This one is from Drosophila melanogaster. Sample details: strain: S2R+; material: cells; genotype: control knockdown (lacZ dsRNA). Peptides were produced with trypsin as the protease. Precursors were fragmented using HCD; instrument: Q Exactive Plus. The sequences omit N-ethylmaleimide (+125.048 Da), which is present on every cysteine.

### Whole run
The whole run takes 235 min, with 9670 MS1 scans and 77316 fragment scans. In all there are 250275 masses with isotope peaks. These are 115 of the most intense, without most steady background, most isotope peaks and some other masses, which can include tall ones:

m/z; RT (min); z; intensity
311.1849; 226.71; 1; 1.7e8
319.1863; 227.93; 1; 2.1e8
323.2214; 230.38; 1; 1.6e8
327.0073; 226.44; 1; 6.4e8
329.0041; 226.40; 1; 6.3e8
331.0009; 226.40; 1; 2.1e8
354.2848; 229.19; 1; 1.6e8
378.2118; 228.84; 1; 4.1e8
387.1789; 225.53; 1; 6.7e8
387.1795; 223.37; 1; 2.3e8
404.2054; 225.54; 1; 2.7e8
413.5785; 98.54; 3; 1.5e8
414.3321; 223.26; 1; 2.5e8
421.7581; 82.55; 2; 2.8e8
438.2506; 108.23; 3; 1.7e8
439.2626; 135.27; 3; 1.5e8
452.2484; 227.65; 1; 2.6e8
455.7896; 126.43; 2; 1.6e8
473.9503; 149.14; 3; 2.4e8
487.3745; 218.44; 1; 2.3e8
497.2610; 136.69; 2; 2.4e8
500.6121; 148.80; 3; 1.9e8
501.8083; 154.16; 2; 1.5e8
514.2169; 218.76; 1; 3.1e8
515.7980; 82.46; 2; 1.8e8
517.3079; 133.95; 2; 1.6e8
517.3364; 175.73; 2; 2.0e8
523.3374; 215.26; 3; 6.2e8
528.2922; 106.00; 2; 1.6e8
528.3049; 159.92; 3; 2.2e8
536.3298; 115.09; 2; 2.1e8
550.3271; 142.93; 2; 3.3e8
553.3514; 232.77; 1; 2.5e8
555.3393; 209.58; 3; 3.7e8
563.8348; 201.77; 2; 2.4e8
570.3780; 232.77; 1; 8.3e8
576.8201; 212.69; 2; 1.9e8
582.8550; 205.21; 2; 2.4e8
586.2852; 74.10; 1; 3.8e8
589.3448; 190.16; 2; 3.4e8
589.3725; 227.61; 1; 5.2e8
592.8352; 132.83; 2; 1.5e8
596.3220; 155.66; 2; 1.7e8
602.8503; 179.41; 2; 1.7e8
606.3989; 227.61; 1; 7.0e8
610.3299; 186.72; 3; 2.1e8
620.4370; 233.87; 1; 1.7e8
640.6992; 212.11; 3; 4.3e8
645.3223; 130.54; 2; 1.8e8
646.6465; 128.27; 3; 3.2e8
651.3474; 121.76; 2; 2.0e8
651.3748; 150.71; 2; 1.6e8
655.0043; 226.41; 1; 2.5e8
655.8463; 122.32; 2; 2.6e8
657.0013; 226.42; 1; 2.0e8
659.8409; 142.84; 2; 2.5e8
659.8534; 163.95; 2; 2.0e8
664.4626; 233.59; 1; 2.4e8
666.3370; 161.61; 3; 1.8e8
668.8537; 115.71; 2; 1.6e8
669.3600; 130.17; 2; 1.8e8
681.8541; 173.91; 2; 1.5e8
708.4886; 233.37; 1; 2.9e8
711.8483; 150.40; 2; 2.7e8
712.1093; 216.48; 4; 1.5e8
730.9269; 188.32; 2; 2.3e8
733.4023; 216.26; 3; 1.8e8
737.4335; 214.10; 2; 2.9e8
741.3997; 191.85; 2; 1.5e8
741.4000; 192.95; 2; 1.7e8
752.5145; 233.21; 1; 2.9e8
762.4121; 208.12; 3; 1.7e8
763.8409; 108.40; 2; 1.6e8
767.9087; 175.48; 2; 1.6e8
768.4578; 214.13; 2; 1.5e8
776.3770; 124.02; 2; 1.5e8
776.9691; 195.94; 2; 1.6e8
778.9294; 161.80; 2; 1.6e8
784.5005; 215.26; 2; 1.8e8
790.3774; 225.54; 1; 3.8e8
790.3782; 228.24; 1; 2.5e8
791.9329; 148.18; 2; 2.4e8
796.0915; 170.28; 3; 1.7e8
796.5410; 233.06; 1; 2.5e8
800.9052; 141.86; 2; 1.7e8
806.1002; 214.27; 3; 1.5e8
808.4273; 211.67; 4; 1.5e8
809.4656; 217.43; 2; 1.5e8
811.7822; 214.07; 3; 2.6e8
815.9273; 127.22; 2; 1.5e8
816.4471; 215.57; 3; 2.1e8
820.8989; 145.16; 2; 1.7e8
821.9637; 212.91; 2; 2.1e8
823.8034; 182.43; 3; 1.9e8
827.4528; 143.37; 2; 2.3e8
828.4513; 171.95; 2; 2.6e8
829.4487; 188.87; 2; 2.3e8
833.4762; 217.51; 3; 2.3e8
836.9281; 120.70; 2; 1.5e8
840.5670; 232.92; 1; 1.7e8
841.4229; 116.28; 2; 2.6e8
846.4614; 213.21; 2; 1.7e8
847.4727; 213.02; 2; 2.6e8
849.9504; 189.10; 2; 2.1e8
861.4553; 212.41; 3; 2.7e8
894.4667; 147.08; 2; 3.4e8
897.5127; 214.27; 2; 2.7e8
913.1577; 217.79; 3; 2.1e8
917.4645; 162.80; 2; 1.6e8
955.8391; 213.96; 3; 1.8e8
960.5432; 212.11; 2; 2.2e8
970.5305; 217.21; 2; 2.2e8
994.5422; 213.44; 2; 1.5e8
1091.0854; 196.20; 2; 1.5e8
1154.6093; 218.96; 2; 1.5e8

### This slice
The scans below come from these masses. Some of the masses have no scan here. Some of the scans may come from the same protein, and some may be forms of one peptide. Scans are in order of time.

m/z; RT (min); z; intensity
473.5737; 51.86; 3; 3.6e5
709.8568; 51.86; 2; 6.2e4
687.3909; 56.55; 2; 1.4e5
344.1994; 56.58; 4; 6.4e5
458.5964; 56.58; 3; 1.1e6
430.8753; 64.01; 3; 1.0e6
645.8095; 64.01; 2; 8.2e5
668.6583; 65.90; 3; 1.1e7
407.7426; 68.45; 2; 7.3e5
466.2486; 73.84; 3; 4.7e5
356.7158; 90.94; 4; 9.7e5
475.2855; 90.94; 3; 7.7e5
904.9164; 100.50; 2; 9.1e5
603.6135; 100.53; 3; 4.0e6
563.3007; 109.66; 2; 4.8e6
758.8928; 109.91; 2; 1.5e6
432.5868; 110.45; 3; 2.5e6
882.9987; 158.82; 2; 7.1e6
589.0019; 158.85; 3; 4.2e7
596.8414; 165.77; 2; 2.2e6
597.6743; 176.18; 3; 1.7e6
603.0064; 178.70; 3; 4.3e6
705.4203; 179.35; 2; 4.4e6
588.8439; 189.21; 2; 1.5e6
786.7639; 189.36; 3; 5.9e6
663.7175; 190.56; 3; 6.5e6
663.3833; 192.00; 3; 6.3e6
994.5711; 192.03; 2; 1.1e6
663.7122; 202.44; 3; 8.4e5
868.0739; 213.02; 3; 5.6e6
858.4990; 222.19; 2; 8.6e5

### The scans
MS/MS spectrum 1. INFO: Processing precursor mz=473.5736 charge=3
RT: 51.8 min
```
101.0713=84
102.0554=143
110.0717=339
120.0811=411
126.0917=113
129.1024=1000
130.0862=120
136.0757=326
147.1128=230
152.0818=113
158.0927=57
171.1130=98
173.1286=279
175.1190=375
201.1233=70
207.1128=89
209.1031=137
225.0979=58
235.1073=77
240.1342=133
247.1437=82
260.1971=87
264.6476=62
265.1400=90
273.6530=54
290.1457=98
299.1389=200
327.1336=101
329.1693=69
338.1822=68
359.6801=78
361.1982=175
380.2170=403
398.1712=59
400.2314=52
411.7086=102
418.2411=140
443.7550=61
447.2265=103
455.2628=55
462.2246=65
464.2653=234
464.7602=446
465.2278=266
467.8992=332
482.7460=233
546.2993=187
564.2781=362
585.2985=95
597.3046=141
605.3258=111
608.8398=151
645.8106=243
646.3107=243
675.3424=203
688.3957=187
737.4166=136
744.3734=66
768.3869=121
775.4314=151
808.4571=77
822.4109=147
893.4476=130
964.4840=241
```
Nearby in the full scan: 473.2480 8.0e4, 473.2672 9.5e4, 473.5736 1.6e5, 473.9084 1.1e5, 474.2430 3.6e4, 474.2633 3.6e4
Match: KYYAAFEQKDR
Assignment confidence: 99%
Source protein: Eukaryotic translation initiation factor 3 subunit B (eIF3b, Q0E940)
Annotation: imm Q (101.0713), imm E (102.0554), imm F (120.0811), imm Y (136.0757), y1-NH3 (158.0927), y1 (175.1190), y4-H2O(2+) (264.6476), y4-NH3(2+) (265.1400), y4(2+) (273.6530), y2 (290.1457), y5-H2O(2+) (329.1693), YYA internal (398.1712), y3-H2O (400.2314), y6(2+) (411.7086), y3 (418.2411), y7(2+) (447.2265), parent-NH3(3+) (467.8992), y8(2+) (482.7460), y4 (546.2993), y9(2+) (564.2781), b5 (597.3046), y10(2+) (645.8106), y10(2+) 13C (646.3107), y5 (675.3424), b6 (744.3734), y6 (822.4109), y7 (893.4476), y8 (964.4840)

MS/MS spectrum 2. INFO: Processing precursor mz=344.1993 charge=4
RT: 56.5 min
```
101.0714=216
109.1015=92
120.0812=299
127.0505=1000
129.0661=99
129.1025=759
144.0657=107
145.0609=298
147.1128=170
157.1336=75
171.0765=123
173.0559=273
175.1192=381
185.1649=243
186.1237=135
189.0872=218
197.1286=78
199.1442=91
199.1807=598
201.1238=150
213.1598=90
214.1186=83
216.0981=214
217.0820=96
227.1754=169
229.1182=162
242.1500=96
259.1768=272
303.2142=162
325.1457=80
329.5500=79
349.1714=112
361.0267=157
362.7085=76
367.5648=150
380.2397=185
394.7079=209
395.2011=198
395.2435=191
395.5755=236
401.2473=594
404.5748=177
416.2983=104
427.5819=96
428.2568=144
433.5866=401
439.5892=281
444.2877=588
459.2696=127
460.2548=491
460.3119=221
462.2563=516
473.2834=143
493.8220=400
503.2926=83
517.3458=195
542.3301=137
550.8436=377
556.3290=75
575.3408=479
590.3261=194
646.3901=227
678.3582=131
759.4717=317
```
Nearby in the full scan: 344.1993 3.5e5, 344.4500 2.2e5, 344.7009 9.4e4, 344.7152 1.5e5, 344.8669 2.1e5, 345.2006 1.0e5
Match: GDTNVKIETLKR
Assignment confidence: 99%
Source protein: Coatomer subunit beta (betaCOP, P45437)
Annotation: a2 (145.0609), b2 (173.0559), y1 (175.1192), y4(2+) (259.1768), y2 (303.2142), y8(3+) (329.5500), y9(3+) (367.5648), y6(2+) (380.2397), y10(3+) (401.2473), y3 (416.2983), y11(3+) (439.5892), y7(2+) (444.2877), y8(2+) (493.8220), y4 (517.3458), y9-NH3(2+) (542.3301), y9(2+) (550.8436), y5 (646.3901), y6 (759.4717)

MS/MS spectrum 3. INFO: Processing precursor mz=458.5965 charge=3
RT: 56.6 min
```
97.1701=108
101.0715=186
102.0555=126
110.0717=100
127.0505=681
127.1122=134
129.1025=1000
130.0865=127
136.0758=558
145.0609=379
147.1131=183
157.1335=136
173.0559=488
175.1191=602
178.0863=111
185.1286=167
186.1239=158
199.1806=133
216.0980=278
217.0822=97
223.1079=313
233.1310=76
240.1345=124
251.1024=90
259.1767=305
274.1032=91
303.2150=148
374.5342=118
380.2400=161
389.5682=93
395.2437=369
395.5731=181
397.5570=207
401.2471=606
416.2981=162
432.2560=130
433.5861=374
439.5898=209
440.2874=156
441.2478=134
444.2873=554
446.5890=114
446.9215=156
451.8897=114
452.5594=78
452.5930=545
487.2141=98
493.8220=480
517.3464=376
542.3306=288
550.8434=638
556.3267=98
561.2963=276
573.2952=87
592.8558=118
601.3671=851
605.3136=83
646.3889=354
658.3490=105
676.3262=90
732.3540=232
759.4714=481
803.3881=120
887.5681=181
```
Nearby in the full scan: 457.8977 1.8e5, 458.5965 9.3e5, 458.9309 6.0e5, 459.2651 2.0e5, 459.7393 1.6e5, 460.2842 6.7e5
Same neutral mass as scan 2, in a different charge state and at about the same time. Recurring here: scan 2's y5, y6, y6(2+), y7(2+), y8(2+), y9(2+), y10(3+) and y11(3+).
Match: GDTNVKIETLKR
Assignment confidence: 99%
Source protein: Coatomer subunit beta (betaCOP, P45437)
Annotation: imm E (102.0555), a2 (145.0609), b2 (173.0559), y1 (175.1191), TN internal (216.0980), DT internal (217.0822), y4(2+) (259.1767), b3 (274.1032), y2 (303.2150), y6(2+) (380.2400), y10(3+) (401.2471), y3 (416.2981), y11(3+) (439.5898), y7(2+) (444.2873), parent-H2O(3+) (452.5930), b5 (487.2141), y8(2+) (493.8220), y4 (517.3464), y9-NH3(2+) (542.3306), y9(2+) (550.8434), y10-NH3(2+) (592.8558), y10(2+) (601.3671), y5 (646.3889), y6 (759.4714), y7 (887.5681)

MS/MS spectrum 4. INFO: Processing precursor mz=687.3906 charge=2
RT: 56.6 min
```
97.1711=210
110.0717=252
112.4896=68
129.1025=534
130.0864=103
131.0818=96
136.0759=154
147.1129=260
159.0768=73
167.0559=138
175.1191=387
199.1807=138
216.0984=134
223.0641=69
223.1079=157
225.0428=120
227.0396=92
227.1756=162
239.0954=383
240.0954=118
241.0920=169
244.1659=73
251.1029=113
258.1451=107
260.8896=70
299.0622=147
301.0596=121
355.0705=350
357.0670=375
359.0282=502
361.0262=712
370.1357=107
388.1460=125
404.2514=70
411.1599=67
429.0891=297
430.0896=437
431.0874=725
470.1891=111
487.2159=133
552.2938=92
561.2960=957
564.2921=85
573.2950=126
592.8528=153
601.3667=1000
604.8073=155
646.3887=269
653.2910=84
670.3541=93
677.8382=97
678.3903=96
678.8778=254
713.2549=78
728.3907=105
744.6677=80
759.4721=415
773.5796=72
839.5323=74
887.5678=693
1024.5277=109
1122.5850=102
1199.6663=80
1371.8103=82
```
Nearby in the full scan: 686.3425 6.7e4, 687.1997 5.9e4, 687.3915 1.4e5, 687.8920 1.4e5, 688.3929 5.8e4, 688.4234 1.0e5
The same neutral mass as scan 3, in a different charge state and at about the same time. Shared peaks include scan 3's b5, y1, y5, y6, y7 and y10(2+).
Match: GDTNVKIETLKR
Assignment confidence: 99%
Source protein: Coatomer subunit beta (betaCOP, P45437)
Annotation: y1 (175.1191), b4-H2O (370.1357), b4 (388.1460), b5-NH3 (470.1891), b5 (487.2159), y10-NH3(2+) (592.8528), y10(2+) (601.3667), y5 (646.3887), parent-H2O(2+) (678.3903), parent-NH3(2+) (678.8778), b7 (728.3907), y6 (759.4721), y7 (887.5678), b11 (1199.6663)

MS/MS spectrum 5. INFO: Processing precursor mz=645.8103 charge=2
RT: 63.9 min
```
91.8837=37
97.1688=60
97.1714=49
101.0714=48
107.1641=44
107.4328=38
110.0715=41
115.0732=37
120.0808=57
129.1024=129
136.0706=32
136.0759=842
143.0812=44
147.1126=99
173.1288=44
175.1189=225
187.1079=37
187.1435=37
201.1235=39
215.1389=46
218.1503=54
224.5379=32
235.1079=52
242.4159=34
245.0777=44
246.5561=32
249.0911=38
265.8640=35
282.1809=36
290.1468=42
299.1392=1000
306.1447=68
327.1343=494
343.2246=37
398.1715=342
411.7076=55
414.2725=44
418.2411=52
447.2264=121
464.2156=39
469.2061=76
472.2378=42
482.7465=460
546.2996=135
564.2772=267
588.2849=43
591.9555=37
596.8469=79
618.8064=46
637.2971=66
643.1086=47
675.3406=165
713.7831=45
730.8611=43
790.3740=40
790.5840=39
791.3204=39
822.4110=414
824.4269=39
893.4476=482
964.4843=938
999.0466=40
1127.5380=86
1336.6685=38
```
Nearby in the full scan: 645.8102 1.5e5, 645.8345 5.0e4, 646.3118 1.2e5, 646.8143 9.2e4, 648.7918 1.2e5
Against scan 1, the neutral mass is about 128.09 Da lighter. The peaks in common include that scan's y5, y6, y6(2+), y7, y7(2+), y8, y8(2+) and y9(2+). Moved by the same mass: that scan's b5 to 469.2061 (b4 here).
Match: YYAAFEQKDR
Assignment confidence: 99%
Source protein: Eukaryotic translation initiation factor 3 subunit B (eIF3b, Q0E940)
Annotation: imm Q (101.0714), imm F (120.0808), imm Y (136.0759), AA internal (143.0812), y1 (175.1189), YA internal (235.1079), y2 (290.1468), a2 (299.1392), YAA internal (306.1447), b2 (327.1343), b3 (398.1715), y6(2+) (411.7076), y3 (418.2411), y7(2+) (447.2264), b4 (469.2061), y8(2+) (482.7465), y4 (546.2996), y9(2+) (564.2772), parent-NH3(2+) (637.2971), y5 (675.3406), y6 (822.4110), y7 (893.4476), y8 (964.4843), y9 (1127.5380)

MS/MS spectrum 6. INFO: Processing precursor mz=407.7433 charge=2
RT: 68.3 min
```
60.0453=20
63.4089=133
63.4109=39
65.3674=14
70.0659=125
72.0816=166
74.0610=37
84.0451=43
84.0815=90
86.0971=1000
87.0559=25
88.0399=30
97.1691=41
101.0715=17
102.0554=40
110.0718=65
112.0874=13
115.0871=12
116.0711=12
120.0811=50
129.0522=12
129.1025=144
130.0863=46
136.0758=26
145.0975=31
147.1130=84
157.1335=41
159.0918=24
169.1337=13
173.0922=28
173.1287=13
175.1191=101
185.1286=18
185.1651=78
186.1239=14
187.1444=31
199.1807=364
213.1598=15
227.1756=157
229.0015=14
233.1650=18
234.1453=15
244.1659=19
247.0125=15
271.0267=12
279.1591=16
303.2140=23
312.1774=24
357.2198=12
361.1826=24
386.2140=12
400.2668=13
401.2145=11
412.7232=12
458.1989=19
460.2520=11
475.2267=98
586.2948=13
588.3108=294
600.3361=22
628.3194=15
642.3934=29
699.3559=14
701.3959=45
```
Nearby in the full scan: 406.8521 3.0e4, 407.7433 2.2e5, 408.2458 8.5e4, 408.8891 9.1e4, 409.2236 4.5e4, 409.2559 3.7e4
Match: LLLNGER
Assignment confidence: 95%
Source protein: Coatomer subunit beta (betaCOP, P45437)
Annotation: imm E-H2O (84.0451), imm L/I (86.0971), imm N (87.0559), imm E (102.0554), imm R-NH3 (112.0874), y1 (175.1191), a2 (199.1807), b2 (227.1756), y3 (361.1826), y4-NH3 (458.1989), y4 (475.2267), y5 (588.3108), y6 (701.3959)

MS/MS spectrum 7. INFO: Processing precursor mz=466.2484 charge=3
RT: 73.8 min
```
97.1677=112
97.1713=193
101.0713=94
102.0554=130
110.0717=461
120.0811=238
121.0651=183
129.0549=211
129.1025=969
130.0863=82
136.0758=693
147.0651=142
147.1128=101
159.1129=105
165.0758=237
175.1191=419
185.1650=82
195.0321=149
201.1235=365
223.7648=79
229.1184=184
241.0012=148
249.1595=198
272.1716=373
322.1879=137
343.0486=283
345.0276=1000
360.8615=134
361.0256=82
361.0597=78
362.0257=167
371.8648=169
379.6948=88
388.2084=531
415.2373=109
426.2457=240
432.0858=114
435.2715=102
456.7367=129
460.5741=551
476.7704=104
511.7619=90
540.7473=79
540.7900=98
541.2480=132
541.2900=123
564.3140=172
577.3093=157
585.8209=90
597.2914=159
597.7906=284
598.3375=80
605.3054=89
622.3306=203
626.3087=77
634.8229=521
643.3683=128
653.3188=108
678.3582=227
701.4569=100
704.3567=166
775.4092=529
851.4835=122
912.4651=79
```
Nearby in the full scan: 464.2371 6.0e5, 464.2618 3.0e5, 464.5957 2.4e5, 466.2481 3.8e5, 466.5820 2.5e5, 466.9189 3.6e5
Match: KDLQHPNEFLR
Assignment confidence: 99%
Source protein: Coatomer subunit beta (betaCOP, P45437)
Annotation: imm Q (101.0713), imm E (102.0554), imm H (110.0717), imm F (120.0811), y1 (175.1191), y6-NH3(2+) (379.6948), y6(2+) (388.2084), y3 (435.2715), y7(2+) (456.7367), parent-NH3(3+) (460.5741), y8-H2O(2+) (511.7619), y4 (564.3140), y9(2+) (577.3093), b5-NH3 (605.3054), b5 (622.3306), y10-NH3(2+) (626.3087), y10(2+) (634.8229), y5 (678.3582), y6 (775.4092), y7 (912.4651)

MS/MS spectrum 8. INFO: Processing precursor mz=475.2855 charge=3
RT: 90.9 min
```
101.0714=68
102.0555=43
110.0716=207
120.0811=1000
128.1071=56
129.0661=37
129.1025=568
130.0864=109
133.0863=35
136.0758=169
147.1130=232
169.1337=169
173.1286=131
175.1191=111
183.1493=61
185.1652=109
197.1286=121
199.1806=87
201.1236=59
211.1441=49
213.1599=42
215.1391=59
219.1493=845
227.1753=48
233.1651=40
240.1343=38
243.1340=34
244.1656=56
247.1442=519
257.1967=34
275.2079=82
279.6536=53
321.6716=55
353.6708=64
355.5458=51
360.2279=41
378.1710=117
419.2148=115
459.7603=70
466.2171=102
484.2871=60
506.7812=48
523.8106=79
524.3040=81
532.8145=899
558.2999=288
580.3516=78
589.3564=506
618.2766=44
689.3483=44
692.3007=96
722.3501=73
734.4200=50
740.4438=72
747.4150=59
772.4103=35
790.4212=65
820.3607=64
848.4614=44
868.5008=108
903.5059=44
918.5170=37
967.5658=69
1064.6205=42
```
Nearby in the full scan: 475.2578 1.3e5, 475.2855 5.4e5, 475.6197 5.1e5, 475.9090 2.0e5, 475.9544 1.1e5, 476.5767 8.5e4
Match: FVLPVQNHTIKK
Assignment confidence: 99%
Source protein: Coatomer subunit beta (betaCOP, P45437)
Annotation: imm Q (101.0714), imm H (110.0716), imm F (120.0811), y1-H2O (129.1025), y1-NH3 (130.0864), y1 (147.1130), PV-CO internal (169.1337), LP-CO internal (183.1493), VL-CO internal (185.1652), PV internal (197.1286), LP internal (211.1441), VL internal (213.1599), TI internal (215.1391), a2 (219.1493), b2 (247.1442), y2-H2O (257.1967), y2 (275.2079), y9(3+) (355.5458), b3 (360.2279), y8(2+) (484.2871), y9-H2O(2+) (523.8106), y9-NH3(2+) (524.3040), y9(2+) (532.8145), y10-H2O(2+) (580.3516), y10(2+) (589.3564), y6 (740.4438), y7 (868.5008), y8 (967.5658), y9 (1064.6205)

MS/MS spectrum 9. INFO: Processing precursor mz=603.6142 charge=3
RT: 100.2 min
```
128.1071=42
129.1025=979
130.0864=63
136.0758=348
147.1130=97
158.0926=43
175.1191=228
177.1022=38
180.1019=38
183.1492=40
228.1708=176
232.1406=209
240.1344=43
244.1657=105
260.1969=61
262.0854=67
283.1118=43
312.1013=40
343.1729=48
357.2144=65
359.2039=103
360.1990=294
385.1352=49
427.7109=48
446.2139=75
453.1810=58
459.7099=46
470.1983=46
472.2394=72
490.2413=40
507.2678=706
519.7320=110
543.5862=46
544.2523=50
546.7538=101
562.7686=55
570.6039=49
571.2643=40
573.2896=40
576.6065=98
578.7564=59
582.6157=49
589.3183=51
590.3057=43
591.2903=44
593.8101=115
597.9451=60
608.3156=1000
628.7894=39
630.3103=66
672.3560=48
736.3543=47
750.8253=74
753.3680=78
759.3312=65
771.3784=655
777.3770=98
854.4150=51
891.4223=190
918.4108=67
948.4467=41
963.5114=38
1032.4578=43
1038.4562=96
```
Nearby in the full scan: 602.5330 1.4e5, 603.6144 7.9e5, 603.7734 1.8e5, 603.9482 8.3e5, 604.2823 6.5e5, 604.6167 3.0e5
Match: VKEDTGFNM(ox)YTFQGR
Assignment confidence: 98%
Source protein: Eukaryotic translation initiation factor 3 subunit B (eIF3b, Q0E940)
Annotation: imm Y (136.0758), y1-NH3 (158.0926), y1 (175.1191), b2 (228.1708), y2 (232.1406), NM(ox) internal (262.0854), y3-NH3 (343.1729), b3 (357.2144), y3 (360.1990), y7-CH4SO(2+) (427.7109), b8(2+) (446.2139), y7(2+) (459.7099), b4 (472.2394), y4-NH3 (490.2413), y4 (507.2678), b9(2+) (519.7320), b5 (573.2896), y5-H2O (590.3057), y5-NH3 (591.2903), y5 (608.3156), b6 (630.3103), y6-H2O (753.3680), y6 (771.3784), b7 (777.3770), y7-CH4SO (854.4150), b8 (891.4223), y7 (918.4108), y8 (1032.4578), b9 (1038.4562)

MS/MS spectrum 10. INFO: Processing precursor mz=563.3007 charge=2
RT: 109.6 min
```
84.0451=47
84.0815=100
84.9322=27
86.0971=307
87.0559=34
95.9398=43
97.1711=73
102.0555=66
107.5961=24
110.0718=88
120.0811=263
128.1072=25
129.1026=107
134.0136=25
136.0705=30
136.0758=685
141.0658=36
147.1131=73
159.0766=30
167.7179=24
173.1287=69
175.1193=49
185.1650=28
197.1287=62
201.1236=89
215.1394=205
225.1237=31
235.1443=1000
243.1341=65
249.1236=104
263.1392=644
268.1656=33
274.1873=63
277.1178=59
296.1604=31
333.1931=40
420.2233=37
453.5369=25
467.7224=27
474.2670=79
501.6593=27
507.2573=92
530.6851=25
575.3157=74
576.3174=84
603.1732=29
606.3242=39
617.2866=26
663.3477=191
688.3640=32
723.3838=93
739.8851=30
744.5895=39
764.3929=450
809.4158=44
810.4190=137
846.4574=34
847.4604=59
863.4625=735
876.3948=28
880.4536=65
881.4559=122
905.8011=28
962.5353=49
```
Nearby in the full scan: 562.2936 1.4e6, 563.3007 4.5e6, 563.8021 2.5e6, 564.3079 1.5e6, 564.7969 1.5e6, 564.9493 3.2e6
Match: YVVTGVSSWK
Assignment confidence: 99%
Source protein: Eukaryotic translation initiation factor 3 subunit B (eIF3b, Q0E940)
Annotation: imm K-NH3 (84.0815), y1-H2O (129.1026), imm Y (136.0758), TG-H2O internal (141.0658), y1 (147.1131), TG internal (159.0766), VT-CO internal (173.1287), VT internal (201.1236), a2 (235.1443), b2 (263.1392), y2 (333.1931), y3 (420.2233), y4 (507.2573), y5 (606.3242), y6 (663.3477), b7-H2O (688.3640), y7 (764.3929), y8 (863.4625), y9 (962.5353)

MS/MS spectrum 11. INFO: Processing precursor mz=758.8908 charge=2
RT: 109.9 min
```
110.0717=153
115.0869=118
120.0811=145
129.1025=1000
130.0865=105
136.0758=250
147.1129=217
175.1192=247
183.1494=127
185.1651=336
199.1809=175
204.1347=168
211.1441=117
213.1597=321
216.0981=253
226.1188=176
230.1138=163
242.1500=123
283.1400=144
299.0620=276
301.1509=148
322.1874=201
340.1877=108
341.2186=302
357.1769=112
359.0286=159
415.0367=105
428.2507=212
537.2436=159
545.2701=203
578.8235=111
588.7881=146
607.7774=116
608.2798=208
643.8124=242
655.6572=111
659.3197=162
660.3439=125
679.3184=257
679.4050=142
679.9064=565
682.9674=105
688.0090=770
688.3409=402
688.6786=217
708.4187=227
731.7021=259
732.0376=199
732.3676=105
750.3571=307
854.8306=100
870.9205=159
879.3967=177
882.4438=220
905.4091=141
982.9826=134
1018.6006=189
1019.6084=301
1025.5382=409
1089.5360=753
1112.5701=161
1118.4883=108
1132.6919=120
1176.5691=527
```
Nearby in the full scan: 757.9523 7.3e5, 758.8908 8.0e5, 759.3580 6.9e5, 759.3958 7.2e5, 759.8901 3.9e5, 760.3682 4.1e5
Match: VLQSPLEAAASQM(ox)R
Assignment confidence: 99%
Source protein: LD08641p (CT42388, Q9VQI2)
Annotation: y1 (175.1192), a2 (185.1651), b2 (213.1597), AAS internal (230.1138), AAAS internal (301.1509), PLE internal (340.1877), b3 (341.2186), b4 (428.2507), y4 (537.2436), y10(2+) (545.2701), y11(2+) (588.7881), y5 (608.2798), y12-H2O(2+) (643.8124), y6 (679.3184), y7 (750.3571), y8 (879.3967), y10-CH4SO (1025.5382), y10 (1089.5360), y11-CH4SO (1112.5701), y11 (1176.5691)

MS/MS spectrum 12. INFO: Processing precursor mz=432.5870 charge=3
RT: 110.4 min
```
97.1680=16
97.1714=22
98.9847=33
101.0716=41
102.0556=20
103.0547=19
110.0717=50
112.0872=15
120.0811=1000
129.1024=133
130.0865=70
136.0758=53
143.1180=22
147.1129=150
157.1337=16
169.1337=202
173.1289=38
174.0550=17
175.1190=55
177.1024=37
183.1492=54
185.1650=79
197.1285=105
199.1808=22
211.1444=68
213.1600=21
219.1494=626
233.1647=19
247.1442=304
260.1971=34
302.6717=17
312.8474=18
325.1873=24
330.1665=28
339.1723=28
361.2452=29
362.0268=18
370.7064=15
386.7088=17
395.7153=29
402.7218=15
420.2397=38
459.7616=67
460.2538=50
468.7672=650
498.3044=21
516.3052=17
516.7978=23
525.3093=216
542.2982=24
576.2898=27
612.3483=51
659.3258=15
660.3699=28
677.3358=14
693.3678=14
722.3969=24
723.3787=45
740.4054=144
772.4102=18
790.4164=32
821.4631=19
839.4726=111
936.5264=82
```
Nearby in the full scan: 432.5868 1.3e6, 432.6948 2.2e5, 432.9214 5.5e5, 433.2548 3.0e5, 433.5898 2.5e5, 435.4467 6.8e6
Against scan 8, this peptide measures about 128.10 Da lighter. Recurring here: scan 8's b2 and y1. Moved by the same mass, divided by the ion's charge: that scan's y6 to 612.3483 (y5 here), y7 to 740.4054 (y6 here), y8 to 839.4726 (y7 here), y8(2+) to 420.2397 (y7(2+) here), y9 to 936.5264 (y8 here).
Match: FVLPVQNHTIK
Assignment confidence: 99%
Source protein: Coatomer subunit beta (betaCOP, P45437)
Annotation: imm Q (101.0716), imm H (110.0717), imm F (120.0811), y1-H2O (129.1024), y1-NH3 (130.0865), y1 (147.1129), PV-CO internal (169.1337), LP-CO internal (183.1492), VL-CO internal (185.1650), PV internal (197.1285), LP internal (211.1444), VL internal (213.1600), a2 (219.1494), b2 (247.1442), y2 (260.1971), y8(3+) (312.8474), PVQ internal (325.1873), y3 (361.2452), y6(2+) (370.7064), y7(2+) (420.2397), y8-H2O(2+) (459.7616), y8-NH3(2+) (460.2538), y8(2+) (468.7672), y4 (498.3044), y9-H2O(2+) (516.3052), y9-NH3(2+) (516.7978), y9(2+) (525.3093), PVQNH internal (576.2898), y5 (612.3483), PVQNHT internal (677.3358), y6-H2O (722.3969), y6-NH3 (723.3787), y6 (740.4054), y7-H2O (821.4631), y7 (839.4726), y8 (936.5264)

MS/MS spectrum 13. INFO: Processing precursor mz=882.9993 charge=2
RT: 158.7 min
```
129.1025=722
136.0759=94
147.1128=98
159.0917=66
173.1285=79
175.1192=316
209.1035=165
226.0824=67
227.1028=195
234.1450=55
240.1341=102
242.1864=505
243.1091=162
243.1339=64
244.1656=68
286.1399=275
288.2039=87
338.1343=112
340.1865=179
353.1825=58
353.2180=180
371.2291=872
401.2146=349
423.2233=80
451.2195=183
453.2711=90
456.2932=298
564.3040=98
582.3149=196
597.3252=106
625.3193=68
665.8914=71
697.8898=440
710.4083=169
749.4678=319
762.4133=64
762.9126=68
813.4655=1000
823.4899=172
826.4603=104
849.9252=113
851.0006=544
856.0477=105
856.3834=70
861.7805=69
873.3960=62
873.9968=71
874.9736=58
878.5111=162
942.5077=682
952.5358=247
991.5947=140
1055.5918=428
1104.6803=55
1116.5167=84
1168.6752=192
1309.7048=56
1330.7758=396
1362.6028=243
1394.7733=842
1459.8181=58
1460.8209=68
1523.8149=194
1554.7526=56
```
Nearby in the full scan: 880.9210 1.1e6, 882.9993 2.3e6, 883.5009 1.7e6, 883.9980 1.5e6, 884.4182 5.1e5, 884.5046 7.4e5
Match: LKEPELLEPLM(ox)PAIR
Assignment confidence: 99%
Source protein: Coatomer subunit beta (betaCOP, P45437)
Annotation: y1 (175.1192), EP internal (227.1028), b2 (242.1864), EL internal (243.1339), y2 (288.2039), PEL internal (340.1865), b3-H2O (353.2180), b3 (371.2291), PELL internal (453.2711), y4 (456.2932), PELLE internal (582.3149), b5 (597.3252), y12-CH4SO(2+) (665.8914), y12(2+) (697.8898), b6 (710.4083), y7-CH4SO (749.4678), y13(2+) (762.4133), y13(2+) 13C (762.9126), y7 (813.4655), b7 (823.4899), y14(2+) (826.4603), parent-CH4SO(2+) (851.0006), parent-H2O(2+) (873.9968), y8-CH4SO (878.5111), y8 (942.5077), b8 (952.5358), y9-CH4SO (991.5947), y9 (1055.5918), y10-CH4SO (1104.6803), y10 (1168.6752), b11 (1309.7048), y12-CH4SO (1330.7758), y12 (1394.7733), y13-CH4SO (1459.8181), y13-CH4SO 13C (1460.8209), y13 (1523.8149)

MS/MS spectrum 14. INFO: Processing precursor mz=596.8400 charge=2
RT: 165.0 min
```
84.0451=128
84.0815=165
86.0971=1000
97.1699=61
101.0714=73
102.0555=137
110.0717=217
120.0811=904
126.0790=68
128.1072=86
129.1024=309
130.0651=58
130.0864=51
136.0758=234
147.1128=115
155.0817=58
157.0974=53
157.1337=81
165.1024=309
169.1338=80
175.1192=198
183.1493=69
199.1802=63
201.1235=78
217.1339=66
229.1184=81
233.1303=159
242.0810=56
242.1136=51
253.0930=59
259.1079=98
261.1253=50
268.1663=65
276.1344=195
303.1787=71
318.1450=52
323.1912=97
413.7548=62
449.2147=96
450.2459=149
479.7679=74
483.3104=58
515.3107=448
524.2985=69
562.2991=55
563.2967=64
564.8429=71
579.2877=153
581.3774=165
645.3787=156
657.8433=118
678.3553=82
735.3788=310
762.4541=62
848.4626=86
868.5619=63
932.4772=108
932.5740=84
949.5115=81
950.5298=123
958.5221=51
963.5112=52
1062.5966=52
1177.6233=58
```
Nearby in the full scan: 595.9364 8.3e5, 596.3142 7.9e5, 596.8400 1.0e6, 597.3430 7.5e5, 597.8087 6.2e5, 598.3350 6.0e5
Match: YPGLIM(ox)TIIR
Assignment confidence: 99%
Source protein: Coatomer subunit beta (betaCOP, P45437)
Annotation: imm L/I (86.0971), imm Y (136.0758), y1 (175.1192), a2 (233.1303), b2 (261.1253), PGL internal (268.1663), b3 (318.1450), y9-CH4SO(2+) (483.3104), y9(2+) (515.3107), parent-CH4SO(2+) (564.8429), y6 (762.4541), y8-CH4SO (868.5619)
Probable co-eluting peptide: FQPVHDLTIGVEFGAR (3+, m/z 595.98): b2 (276.1344), y3 (303.1787), y4 (450.2459), y5 (579.2877), y6 (678.3553), y7 (735.3788), y8 (848.4626), y9 (949.5115), y10 (1062.5966), y11 (1177.6233)

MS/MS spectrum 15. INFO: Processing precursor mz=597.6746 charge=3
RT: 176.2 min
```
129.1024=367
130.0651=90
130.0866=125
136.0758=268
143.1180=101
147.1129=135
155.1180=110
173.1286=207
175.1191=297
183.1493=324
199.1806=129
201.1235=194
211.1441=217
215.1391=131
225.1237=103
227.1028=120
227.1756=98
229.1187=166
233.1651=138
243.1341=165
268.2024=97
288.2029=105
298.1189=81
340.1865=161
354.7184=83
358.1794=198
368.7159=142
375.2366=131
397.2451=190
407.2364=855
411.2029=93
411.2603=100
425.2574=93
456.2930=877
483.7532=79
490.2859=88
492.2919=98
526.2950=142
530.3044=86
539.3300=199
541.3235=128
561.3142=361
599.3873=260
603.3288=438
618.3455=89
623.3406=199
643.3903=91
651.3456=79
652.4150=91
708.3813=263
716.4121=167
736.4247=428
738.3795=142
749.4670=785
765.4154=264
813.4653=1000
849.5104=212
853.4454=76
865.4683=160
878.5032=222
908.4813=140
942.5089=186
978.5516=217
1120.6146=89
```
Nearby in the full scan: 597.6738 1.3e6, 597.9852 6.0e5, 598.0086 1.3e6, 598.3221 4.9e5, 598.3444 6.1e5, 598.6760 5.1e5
Against scan 13, the neutral mass is about 26.02 Da heavier. The peaks in common include scan 13's y1, y2, y4, y7 and y8. Moved by the same mass: that scan's b2 to 268.2024, b3 to 397.2451, b5 to 623.3406, b6 to 736.4247, b7 to 849.5104.
Match: (+26)-LKEPELLEPLM(ox)PAIR
Assignment confidence: 80%
Source protein: Coatomer subunit beta (betaCOP, P45437), if the peptide is right
Annotation: y1 (175.1191), PL-CO internal (183.1493), LL-CO internal (199.1806), PL internal (211.1441), EL-CO internal (215.1391), EL-H2O internal (225.1237), EP internal (227.1028), LL internal (227.1756), EL internal (243.1341), b2 (268.2024), y2 (288.2029), PEL internal (340.1865), PLM(ox) internal (358.1794), b6(2+) (368.7159), y7-CH4SO(2+) (375.2366), b3 (397.2451), y7(2+) (407.2364), b7(2+) (425.2574), y4 (456.2930), y5-CH4SO (539.3300), y5 (603.3288), b5 (623.3406), y6-CH4SO (652.4150), b12-NH3(2+) (708.3813), y6 (716.4121), b6 (736.4247), y7-CH4SO (749.4670), y7 (813.4653), b7 (849.5104), y8 (942.5089), b8 (978.5516)

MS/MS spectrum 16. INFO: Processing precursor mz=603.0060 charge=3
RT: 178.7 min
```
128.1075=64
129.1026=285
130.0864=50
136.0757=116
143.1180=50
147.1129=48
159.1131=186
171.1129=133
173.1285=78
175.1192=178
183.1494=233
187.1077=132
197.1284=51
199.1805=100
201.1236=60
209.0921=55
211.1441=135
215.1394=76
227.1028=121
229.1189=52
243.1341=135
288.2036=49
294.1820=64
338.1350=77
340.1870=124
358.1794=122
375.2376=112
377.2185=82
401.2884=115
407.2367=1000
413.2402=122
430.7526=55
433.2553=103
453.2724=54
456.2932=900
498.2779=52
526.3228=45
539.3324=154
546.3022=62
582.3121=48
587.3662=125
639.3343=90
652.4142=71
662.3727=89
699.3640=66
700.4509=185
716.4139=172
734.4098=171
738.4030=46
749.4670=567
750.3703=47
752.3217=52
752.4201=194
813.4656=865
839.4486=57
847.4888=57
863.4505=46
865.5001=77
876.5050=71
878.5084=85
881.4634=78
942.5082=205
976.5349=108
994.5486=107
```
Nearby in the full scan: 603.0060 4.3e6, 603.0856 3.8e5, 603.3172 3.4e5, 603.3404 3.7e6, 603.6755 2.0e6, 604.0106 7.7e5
Against scan 13, the neutral mass is about 42.01 Da heavier. Recurring here: scan 13's y1, y2, y4, y7 and y8. Shifted by that mass: that scan's b3 to 413.2402, b5 to 639.3343, b6 to 752.4201, b7 to 865.5001, b8 to 994.5486.
Match: (ac)-LKEPELLEPLM(ox)PAIR
Assignment confidence: 85%
Source protein: Coatomer subunit beta (betaCOP, P45437)
Annotation: a1 (128.1075), y1 (175.1192), PL-CO internal (183.1494), EP-H2O internal (209.0921), PL internal (211.1441), EL-CO internal (215.1394), EP internal (227.1028), EL internal (243.1341), y2 (288.2036), PEL internal (340.1870), PLM(ox) internal (358.1794), y7-CH4SO(2+) (375.2376), y7(2+) (407.2367), b3 (413.2402), b7(2+) (433.2553), PELL internal (453.2724), y4 (456.2932), y5-CH4SO (539.3324), b9(2+) (546.3022), PELLE internal (582.3121), b5 (639.3343), y6-CH4SO (652.4142), y6 (716.4139), b6-H2O (734.4098), y7-CH4SO (749.4670), b6 (752.4201), y7 (813.4656), b7-H2O (847.4888), b7 (865.5001), y8-CH4SO (878.5084), y8 (942.5082), b8-H2O (976.5349), b8 (994.5486)

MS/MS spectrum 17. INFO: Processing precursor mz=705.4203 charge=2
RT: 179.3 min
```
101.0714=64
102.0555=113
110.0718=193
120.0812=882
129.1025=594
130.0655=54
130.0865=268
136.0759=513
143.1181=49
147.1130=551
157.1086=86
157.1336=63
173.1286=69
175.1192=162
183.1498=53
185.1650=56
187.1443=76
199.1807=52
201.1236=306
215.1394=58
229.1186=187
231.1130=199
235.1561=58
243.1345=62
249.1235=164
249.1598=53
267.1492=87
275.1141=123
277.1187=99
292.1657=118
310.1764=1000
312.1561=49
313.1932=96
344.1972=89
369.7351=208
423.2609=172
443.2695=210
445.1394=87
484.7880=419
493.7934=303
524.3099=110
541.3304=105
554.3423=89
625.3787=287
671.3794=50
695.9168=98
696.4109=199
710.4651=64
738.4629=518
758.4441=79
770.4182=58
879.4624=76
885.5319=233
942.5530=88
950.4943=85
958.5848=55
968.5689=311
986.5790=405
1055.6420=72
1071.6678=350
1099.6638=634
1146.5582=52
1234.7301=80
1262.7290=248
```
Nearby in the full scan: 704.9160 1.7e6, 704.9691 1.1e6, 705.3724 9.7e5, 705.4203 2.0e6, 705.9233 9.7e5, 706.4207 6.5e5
Match: RNAVLAIFTIYK picked at isotope +1
Assignment confidence: 99%
Source protein: Coatomer subunit beta (betaCOP, P45437)
Annotation: imm F (120.0812), y1-H2O (129.1025), y1-NH3 (130.0865), imm Y (136.0759), y1 (147.1130), TI-CO internal (187.1443), TI internal (215.1394), FT-H2O internal (231.1130), FT internal (249.1235), y2-H2O (292.1657), y2 (310.1764), b6(2+) (313.1932), b7(2+) (369.7351), y3 (423.2609), b8(2+) (443.2695), b9(2+) (493.7934), y4 (524.3099), b10-H2O(2+) (541.3304), b5 (554.3423), b6 (625.3787), y5 (671.3794), parent-H2O(2+) (695.9168), parent-NH3(2+) (696.4109), a7 (710.4651), b7 (738.4629), b8 (885.5319), a9 (958.5848), b9 (986.5790), a10 (1071.6678), b10 (1099.6638), y11-H2O (1234.7301), b11 (1262.7290)

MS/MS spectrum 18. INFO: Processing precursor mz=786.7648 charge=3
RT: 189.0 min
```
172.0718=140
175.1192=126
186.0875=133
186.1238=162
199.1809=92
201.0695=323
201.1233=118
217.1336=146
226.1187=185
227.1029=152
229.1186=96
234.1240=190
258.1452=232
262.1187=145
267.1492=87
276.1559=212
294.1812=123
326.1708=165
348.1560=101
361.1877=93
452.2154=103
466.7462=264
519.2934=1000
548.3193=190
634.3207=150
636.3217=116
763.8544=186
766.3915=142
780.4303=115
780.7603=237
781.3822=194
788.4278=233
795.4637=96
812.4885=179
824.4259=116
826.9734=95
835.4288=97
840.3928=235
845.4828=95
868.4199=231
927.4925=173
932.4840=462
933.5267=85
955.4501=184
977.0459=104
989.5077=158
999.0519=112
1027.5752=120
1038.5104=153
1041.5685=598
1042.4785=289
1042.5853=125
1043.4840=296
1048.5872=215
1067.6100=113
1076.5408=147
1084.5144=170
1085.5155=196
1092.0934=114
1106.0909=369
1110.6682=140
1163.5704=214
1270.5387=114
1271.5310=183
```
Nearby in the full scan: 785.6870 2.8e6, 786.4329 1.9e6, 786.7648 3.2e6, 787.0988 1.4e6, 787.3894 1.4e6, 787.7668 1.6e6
Match: NFVQFLWRPRPPTLLSEEK picked at isotope +1
Assignment confidence: 90%
Source protein: Eukaryotic translation initiation factor 3 subunit B (eIF3b, Q0E940)
Annotation: a2 (234.1240), y2-H2O (258.1452), b2 (262.1187), y2 (276.1559), b3 (361.1877), parent-H2O(3+) (780.4303), parent-NH3(3+) (780.7603), b15(2+) (933.5267), b16(2+) (977.0459), y16(2+) (999.0519), b17(2+) (1041.5685), y17(2+) (1048.5872), b18(2+) (1106.0909)

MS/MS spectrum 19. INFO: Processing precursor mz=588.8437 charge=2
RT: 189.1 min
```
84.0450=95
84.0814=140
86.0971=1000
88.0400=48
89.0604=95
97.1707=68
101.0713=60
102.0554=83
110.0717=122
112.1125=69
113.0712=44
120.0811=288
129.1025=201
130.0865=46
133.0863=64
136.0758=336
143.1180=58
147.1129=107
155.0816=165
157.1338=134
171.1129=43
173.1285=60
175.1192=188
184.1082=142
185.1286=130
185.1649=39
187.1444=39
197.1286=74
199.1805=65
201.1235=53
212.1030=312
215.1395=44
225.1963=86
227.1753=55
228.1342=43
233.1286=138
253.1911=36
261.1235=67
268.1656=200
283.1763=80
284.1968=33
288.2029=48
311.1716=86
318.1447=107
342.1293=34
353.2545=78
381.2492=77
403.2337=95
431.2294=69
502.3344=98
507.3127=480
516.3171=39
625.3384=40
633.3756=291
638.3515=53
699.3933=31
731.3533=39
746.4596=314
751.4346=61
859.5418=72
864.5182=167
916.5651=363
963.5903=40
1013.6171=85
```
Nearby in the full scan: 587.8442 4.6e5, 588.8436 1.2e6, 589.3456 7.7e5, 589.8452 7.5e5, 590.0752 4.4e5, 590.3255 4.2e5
Relative to scan 14, the neutral mass is about 15.99 Da lighter. The peaks in common include scan 14's b2, b3 and y1. Moved by the same mass, divided by the ion's charge: that scan's y6 to 746.4596, y9(2+) to 507.3127.
Match: YPGLIMTIIR
Assignment confidence: 99%
Source protein: Coatomer subunit beta (betaCOP, P45437)
Annotation: imm L/I (86.0971), imm Y (136.0758), GL-CO internal (143.1180), PG internal (155.0816), GL internal (171.1129), y1 (175.1192), TI-CO internal (187.1444), TI-H2O internal (197.1286), LI-CO internal (199.1805), TI internal (215.1395), LI internal (227.1753), a2 (233.1286), b2 (261.1235), PGL internal (268.1656), GLI internal (284.1968), y2 (288.2029), b3 (318.1447), PGLI internal (381.2492), a4 (403.2337), b4 (431.2294), y4 (502.3344), y9(2+) (507.3127), y5 (633.3756), y6 (746.4596), y7 (859.5418), y8 (916.5651), y9 (1013.6171)

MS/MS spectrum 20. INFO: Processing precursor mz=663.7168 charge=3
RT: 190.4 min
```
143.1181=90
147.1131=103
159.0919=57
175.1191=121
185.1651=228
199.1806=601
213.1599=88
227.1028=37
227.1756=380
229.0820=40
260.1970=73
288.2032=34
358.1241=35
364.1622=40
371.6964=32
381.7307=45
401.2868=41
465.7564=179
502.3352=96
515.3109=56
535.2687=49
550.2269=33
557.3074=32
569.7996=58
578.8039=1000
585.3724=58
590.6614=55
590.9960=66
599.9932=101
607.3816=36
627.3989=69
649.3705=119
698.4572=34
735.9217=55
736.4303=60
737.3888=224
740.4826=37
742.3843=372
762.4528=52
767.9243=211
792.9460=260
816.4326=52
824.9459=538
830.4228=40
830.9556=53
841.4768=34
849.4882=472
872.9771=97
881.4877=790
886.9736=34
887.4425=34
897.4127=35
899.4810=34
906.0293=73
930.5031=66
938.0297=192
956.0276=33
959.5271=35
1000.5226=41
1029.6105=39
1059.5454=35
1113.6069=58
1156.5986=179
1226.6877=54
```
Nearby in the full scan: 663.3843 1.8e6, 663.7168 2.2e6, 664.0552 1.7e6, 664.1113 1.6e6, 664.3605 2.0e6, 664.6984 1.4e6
Match: LLLNGERYPGLIM(ox)TIIR picked at isotope +1
Assignment confidence: 99%
Source protein: Coatomer subunit beta (betaCOP, P45437)
Annotation: y1 (175.1191), a2 (199.1806), b2 (227.1756), y2 (288.2032), y6(2+) (381.7307), y3 (401.2868), y4 (502.3352), y9(2+) (515.3109), b10(2+) (557.3074), y5-CH4SO (585.3724), y5 (649.3705), y6-CH4SO (698.4572), y13-CH4SO(2+) (735.9217), y6 (762.4528), y13(2+) (767.9243), y14-CH4SO(2+) (792.9460), y14-NH3(2+) (816.4326), y14(2+) (824.9459), y15-CH4SO(2+) (849.4882), y15-NH3(2+) (872.9771), y15(2+) (881.4877), y16-CH4SO(2+) (906.0293), y16(2+) (938.0297), b8 (959.5271), y9 (1029.6105), b10 (1113.6069), b11 (1226.6877)

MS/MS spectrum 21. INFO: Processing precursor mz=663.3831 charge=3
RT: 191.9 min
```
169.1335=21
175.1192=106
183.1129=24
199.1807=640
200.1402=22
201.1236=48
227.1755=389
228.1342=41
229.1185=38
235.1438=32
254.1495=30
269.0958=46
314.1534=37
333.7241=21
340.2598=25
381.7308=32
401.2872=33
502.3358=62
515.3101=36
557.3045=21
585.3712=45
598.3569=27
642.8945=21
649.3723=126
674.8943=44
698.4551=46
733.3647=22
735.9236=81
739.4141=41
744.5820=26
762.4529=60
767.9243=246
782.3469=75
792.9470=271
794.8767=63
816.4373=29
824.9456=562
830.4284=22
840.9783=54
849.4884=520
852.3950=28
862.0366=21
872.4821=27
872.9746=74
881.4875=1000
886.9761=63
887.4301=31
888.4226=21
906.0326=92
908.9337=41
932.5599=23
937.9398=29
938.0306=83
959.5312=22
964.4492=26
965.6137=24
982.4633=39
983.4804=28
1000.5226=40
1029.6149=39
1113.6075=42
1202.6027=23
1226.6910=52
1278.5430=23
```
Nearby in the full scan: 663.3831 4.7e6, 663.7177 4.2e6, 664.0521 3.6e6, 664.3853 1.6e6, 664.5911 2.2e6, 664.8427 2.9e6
Compared with scan 14, the neutral mass is about 795.46 Da heavier. Recurring here: that scan's y1, y6 and y9(2+). Moved by the same mass: scan 14's b3 to 1113.6075 (b10 here).
Match: LLLNGERYPGLIM(ox)TIIR
Assignment confidence: 99%
Source protein: Coatomer subunit beta (betaCOP, P45437)
Annotation: y1 (175.1192), a2 (199.1807), LN-CO internal (200.1402), b2 (227.1755), LN internal (228.1342), b3 (340.2598), y6(2+) (381.7308), y3 (401.2872), y4 (502.3358), y9(2+) (515.3101), b10(2+) (557.3045), y5-CH4SO (585.3712), y11-CH4SO(2+) (642.8945), y5 (649.3723), y11(2+) (674.8943), y6-CH4SO (698.4551), y13-CH4SO(2+) (735.9236), y12(2+) (739.4141), y6 (762.4529), y13(2+) (767.9243), y14-CH4SO(2+) (792.9470), y14-NH3(2+) (816.4373), y14(2+) (824.9456), y15-CH4SO(2+) (849.4884), y15-H2O(2+) (872.4821), y15-NH3(2+) (872.9746), y15(2+) (881.4875), y16-CH4SO(2+) (906.0326), y8 (932.5599), y16(2+) (938.0306), b8 (959.5312), y9-CH4SO (965.6137), y9 (1029.6149), b10 (1113.6075), b11 (1226.6910)

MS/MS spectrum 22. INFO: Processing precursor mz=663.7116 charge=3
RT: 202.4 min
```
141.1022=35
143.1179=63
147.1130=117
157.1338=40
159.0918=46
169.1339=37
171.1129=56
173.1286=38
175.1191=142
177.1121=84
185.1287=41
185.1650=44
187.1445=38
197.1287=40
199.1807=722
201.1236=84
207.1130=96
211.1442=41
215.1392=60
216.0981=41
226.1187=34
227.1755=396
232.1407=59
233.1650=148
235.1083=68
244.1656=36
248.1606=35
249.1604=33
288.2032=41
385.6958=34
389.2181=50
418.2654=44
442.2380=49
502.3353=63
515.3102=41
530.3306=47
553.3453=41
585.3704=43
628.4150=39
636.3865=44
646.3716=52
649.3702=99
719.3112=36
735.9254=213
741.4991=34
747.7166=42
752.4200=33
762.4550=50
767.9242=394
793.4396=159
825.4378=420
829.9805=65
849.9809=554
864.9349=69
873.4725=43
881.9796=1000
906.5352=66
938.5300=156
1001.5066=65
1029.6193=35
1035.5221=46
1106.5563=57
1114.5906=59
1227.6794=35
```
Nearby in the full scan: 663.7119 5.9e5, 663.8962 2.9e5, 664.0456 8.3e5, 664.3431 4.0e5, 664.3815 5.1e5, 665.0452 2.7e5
Compared with scan 21, the neutral mass is about 0.99 Da heavier. Recurring here: scan 21's b2, y1, y4, y5, y6, y9, y9(2+) and y13(2+). Shifted by that mass, divided by the ion's charge: scan 21's b10 to 1114.5906, b11 to 1227.6794, y14(2+) to 825.4378, y15(2+) to 881.9796, y16(2+) to 938.5300.
Match: LLLN(deam)GERYPGLIM(ox)TIIR
Assignment confidence: 99%
Source protein: Coatomer subunit beta (betaCOP, P45437)
Annotation: GL-CO internal (143.1179), GL internal (171.1129), y1 (175.1191), TI-CO internal (187.1445), TI-H2O internal (197.1287), a2 (199.1807), TI internal (215.1392), b2 (227.1755), y2 (288.2032), y4 (502.3353), y9(2+) (515.3102), y5-CH4SO (585.3704), y5 (649.3702), y13-CH4SO(2+) (735.9254), y6 (762.4550), y13(2+) (767.9242), y14-CH4SO(2+) (793.4396), y14(2+) (825.4378), y15-CH4SO(2+) (849.9809), y15-NH3(2+) (873.4725), y15(2+) (881.9796), y16(2+) (938.5300), y9 (1029.6193), b10 (1114.5906), b11 (1227.6794)

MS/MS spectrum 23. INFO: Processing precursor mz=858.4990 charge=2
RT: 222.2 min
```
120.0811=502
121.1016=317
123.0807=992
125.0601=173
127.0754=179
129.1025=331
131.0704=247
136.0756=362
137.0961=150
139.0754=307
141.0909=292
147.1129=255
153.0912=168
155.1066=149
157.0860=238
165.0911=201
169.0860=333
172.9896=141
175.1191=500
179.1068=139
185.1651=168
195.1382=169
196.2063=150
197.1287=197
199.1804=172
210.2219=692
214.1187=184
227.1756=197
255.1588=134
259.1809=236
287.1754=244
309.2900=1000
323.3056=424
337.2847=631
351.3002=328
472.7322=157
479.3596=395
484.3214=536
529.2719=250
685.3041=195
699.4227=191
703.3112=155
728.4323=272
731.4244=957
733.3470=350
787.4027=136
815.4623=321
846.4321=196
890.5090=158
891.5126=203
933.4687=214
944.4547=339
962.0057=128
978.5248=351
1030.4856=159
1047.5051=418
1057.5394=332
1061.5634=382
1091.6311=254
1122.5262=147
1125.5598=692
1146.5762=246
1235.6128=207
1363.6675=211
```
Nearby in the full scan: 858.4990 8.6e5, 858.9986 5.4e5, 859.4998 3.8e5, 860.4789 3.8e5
Match: no confident match

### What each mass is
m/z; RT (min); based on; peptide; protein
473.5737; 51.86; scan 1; KYYAAFEQKDR; eIF3b
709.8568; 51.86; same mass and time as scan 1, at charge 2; KYYAAFEQKDR; eIF3b
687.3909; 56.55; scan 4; GDTNVKIETLKR; betaCOP
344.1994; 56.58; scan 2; GDTNVKIETLKR; betaCOP
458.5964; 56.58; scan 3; GDTNVKIETLKR; betaCOP
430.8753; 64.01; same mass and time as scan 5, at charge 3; YYAAFEQKDR; eIF3b
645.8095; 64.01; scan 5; YYAAFEQKDR; eIF3b
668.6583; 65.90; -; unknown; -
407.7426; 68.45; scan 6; LLLNGER; betaCOP
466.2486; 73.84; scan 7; KDLQHPNEFLR; betaCOP
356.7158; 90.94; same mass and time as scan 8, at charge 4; FVLPVQNHTIKK; betaCOP
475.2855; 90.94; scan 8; FVLPVQNHTIKK; betaCOP
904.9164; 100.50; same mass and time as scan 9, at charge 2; VKEDTGFNM(ox)YTFQGR; eIF3b
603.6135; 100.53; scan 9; VKEDTGFNM(ox)YTFQGR; eIF3b
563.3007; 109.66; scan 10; YVVTGVSSWK; eIF3b
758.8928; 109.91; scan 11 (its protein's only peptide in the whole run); VLQSPLEAAASQM(ox)R; LD08641p (Q9VQI2) (rests on one peptide)
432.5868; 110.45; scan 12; FVLPVQNHTIK; betaCOP
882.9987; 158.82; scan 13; LKEPELLEPLM(ox)PAIR; betaCOP
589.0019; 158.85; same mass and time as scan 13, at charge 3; LKEPELLEPLM(ox)PAIR; betaCOP
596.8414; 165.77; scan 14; YPGLIM(ox)TIIR; betaCOP
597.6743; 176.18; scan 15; (+26)-LKEPELLEPLM(ox)PAIR (uncertain); betaCOP, if the peptide is right
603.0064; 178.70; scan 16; (ac)-LKEPELLEPLM(ox)PAIR; betaCOP
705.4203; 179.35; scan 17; RNAVLAIFTIYK picked at isotope +1; betaCOP
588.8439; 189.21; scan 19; YPGLIMTIIR; betaCOP
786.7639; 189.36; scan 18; NFVQFLWRPRPPTLLSEEK picked at isotope +1; eIF3b
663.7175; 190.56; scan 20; LLLNGERYPGLIM(ox)TIIR picked at isotope +1; betaCOP
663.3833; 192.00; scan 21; LLLNGERYPGLIM(ox)TIIR; betaCOP
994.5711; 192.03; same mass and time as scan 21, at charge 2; LLLNGERYPGLIM(ox)TIIR; betaCOP
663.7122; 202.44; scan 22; LLLN(deam)GERYPGLIM(ox)TIIR; betaCOP
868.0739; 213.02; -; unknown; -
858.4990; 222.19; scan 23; unknown; -

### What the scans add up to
- Scans 1, 5, 9, 10 and 18: 5 peptides of Eukaryotic translation initiation factor 3 subunit B (eIF3b, Q0E940). These scans cover residues 546-570, 579-597 and 607-617 of its 690 residues.
- Scans 2, 3, 4, 6, 7, 8, 12, 13, 14, 16, 17, 19, 20, 21 and 22: 9 peptides of Coatomer subunit beta (betaCOP, P45437). These scans cover residues 31-42, 46-74, 105-115, 125-139 and 151-162 of its 964 residues. Scan 15 may belong here too.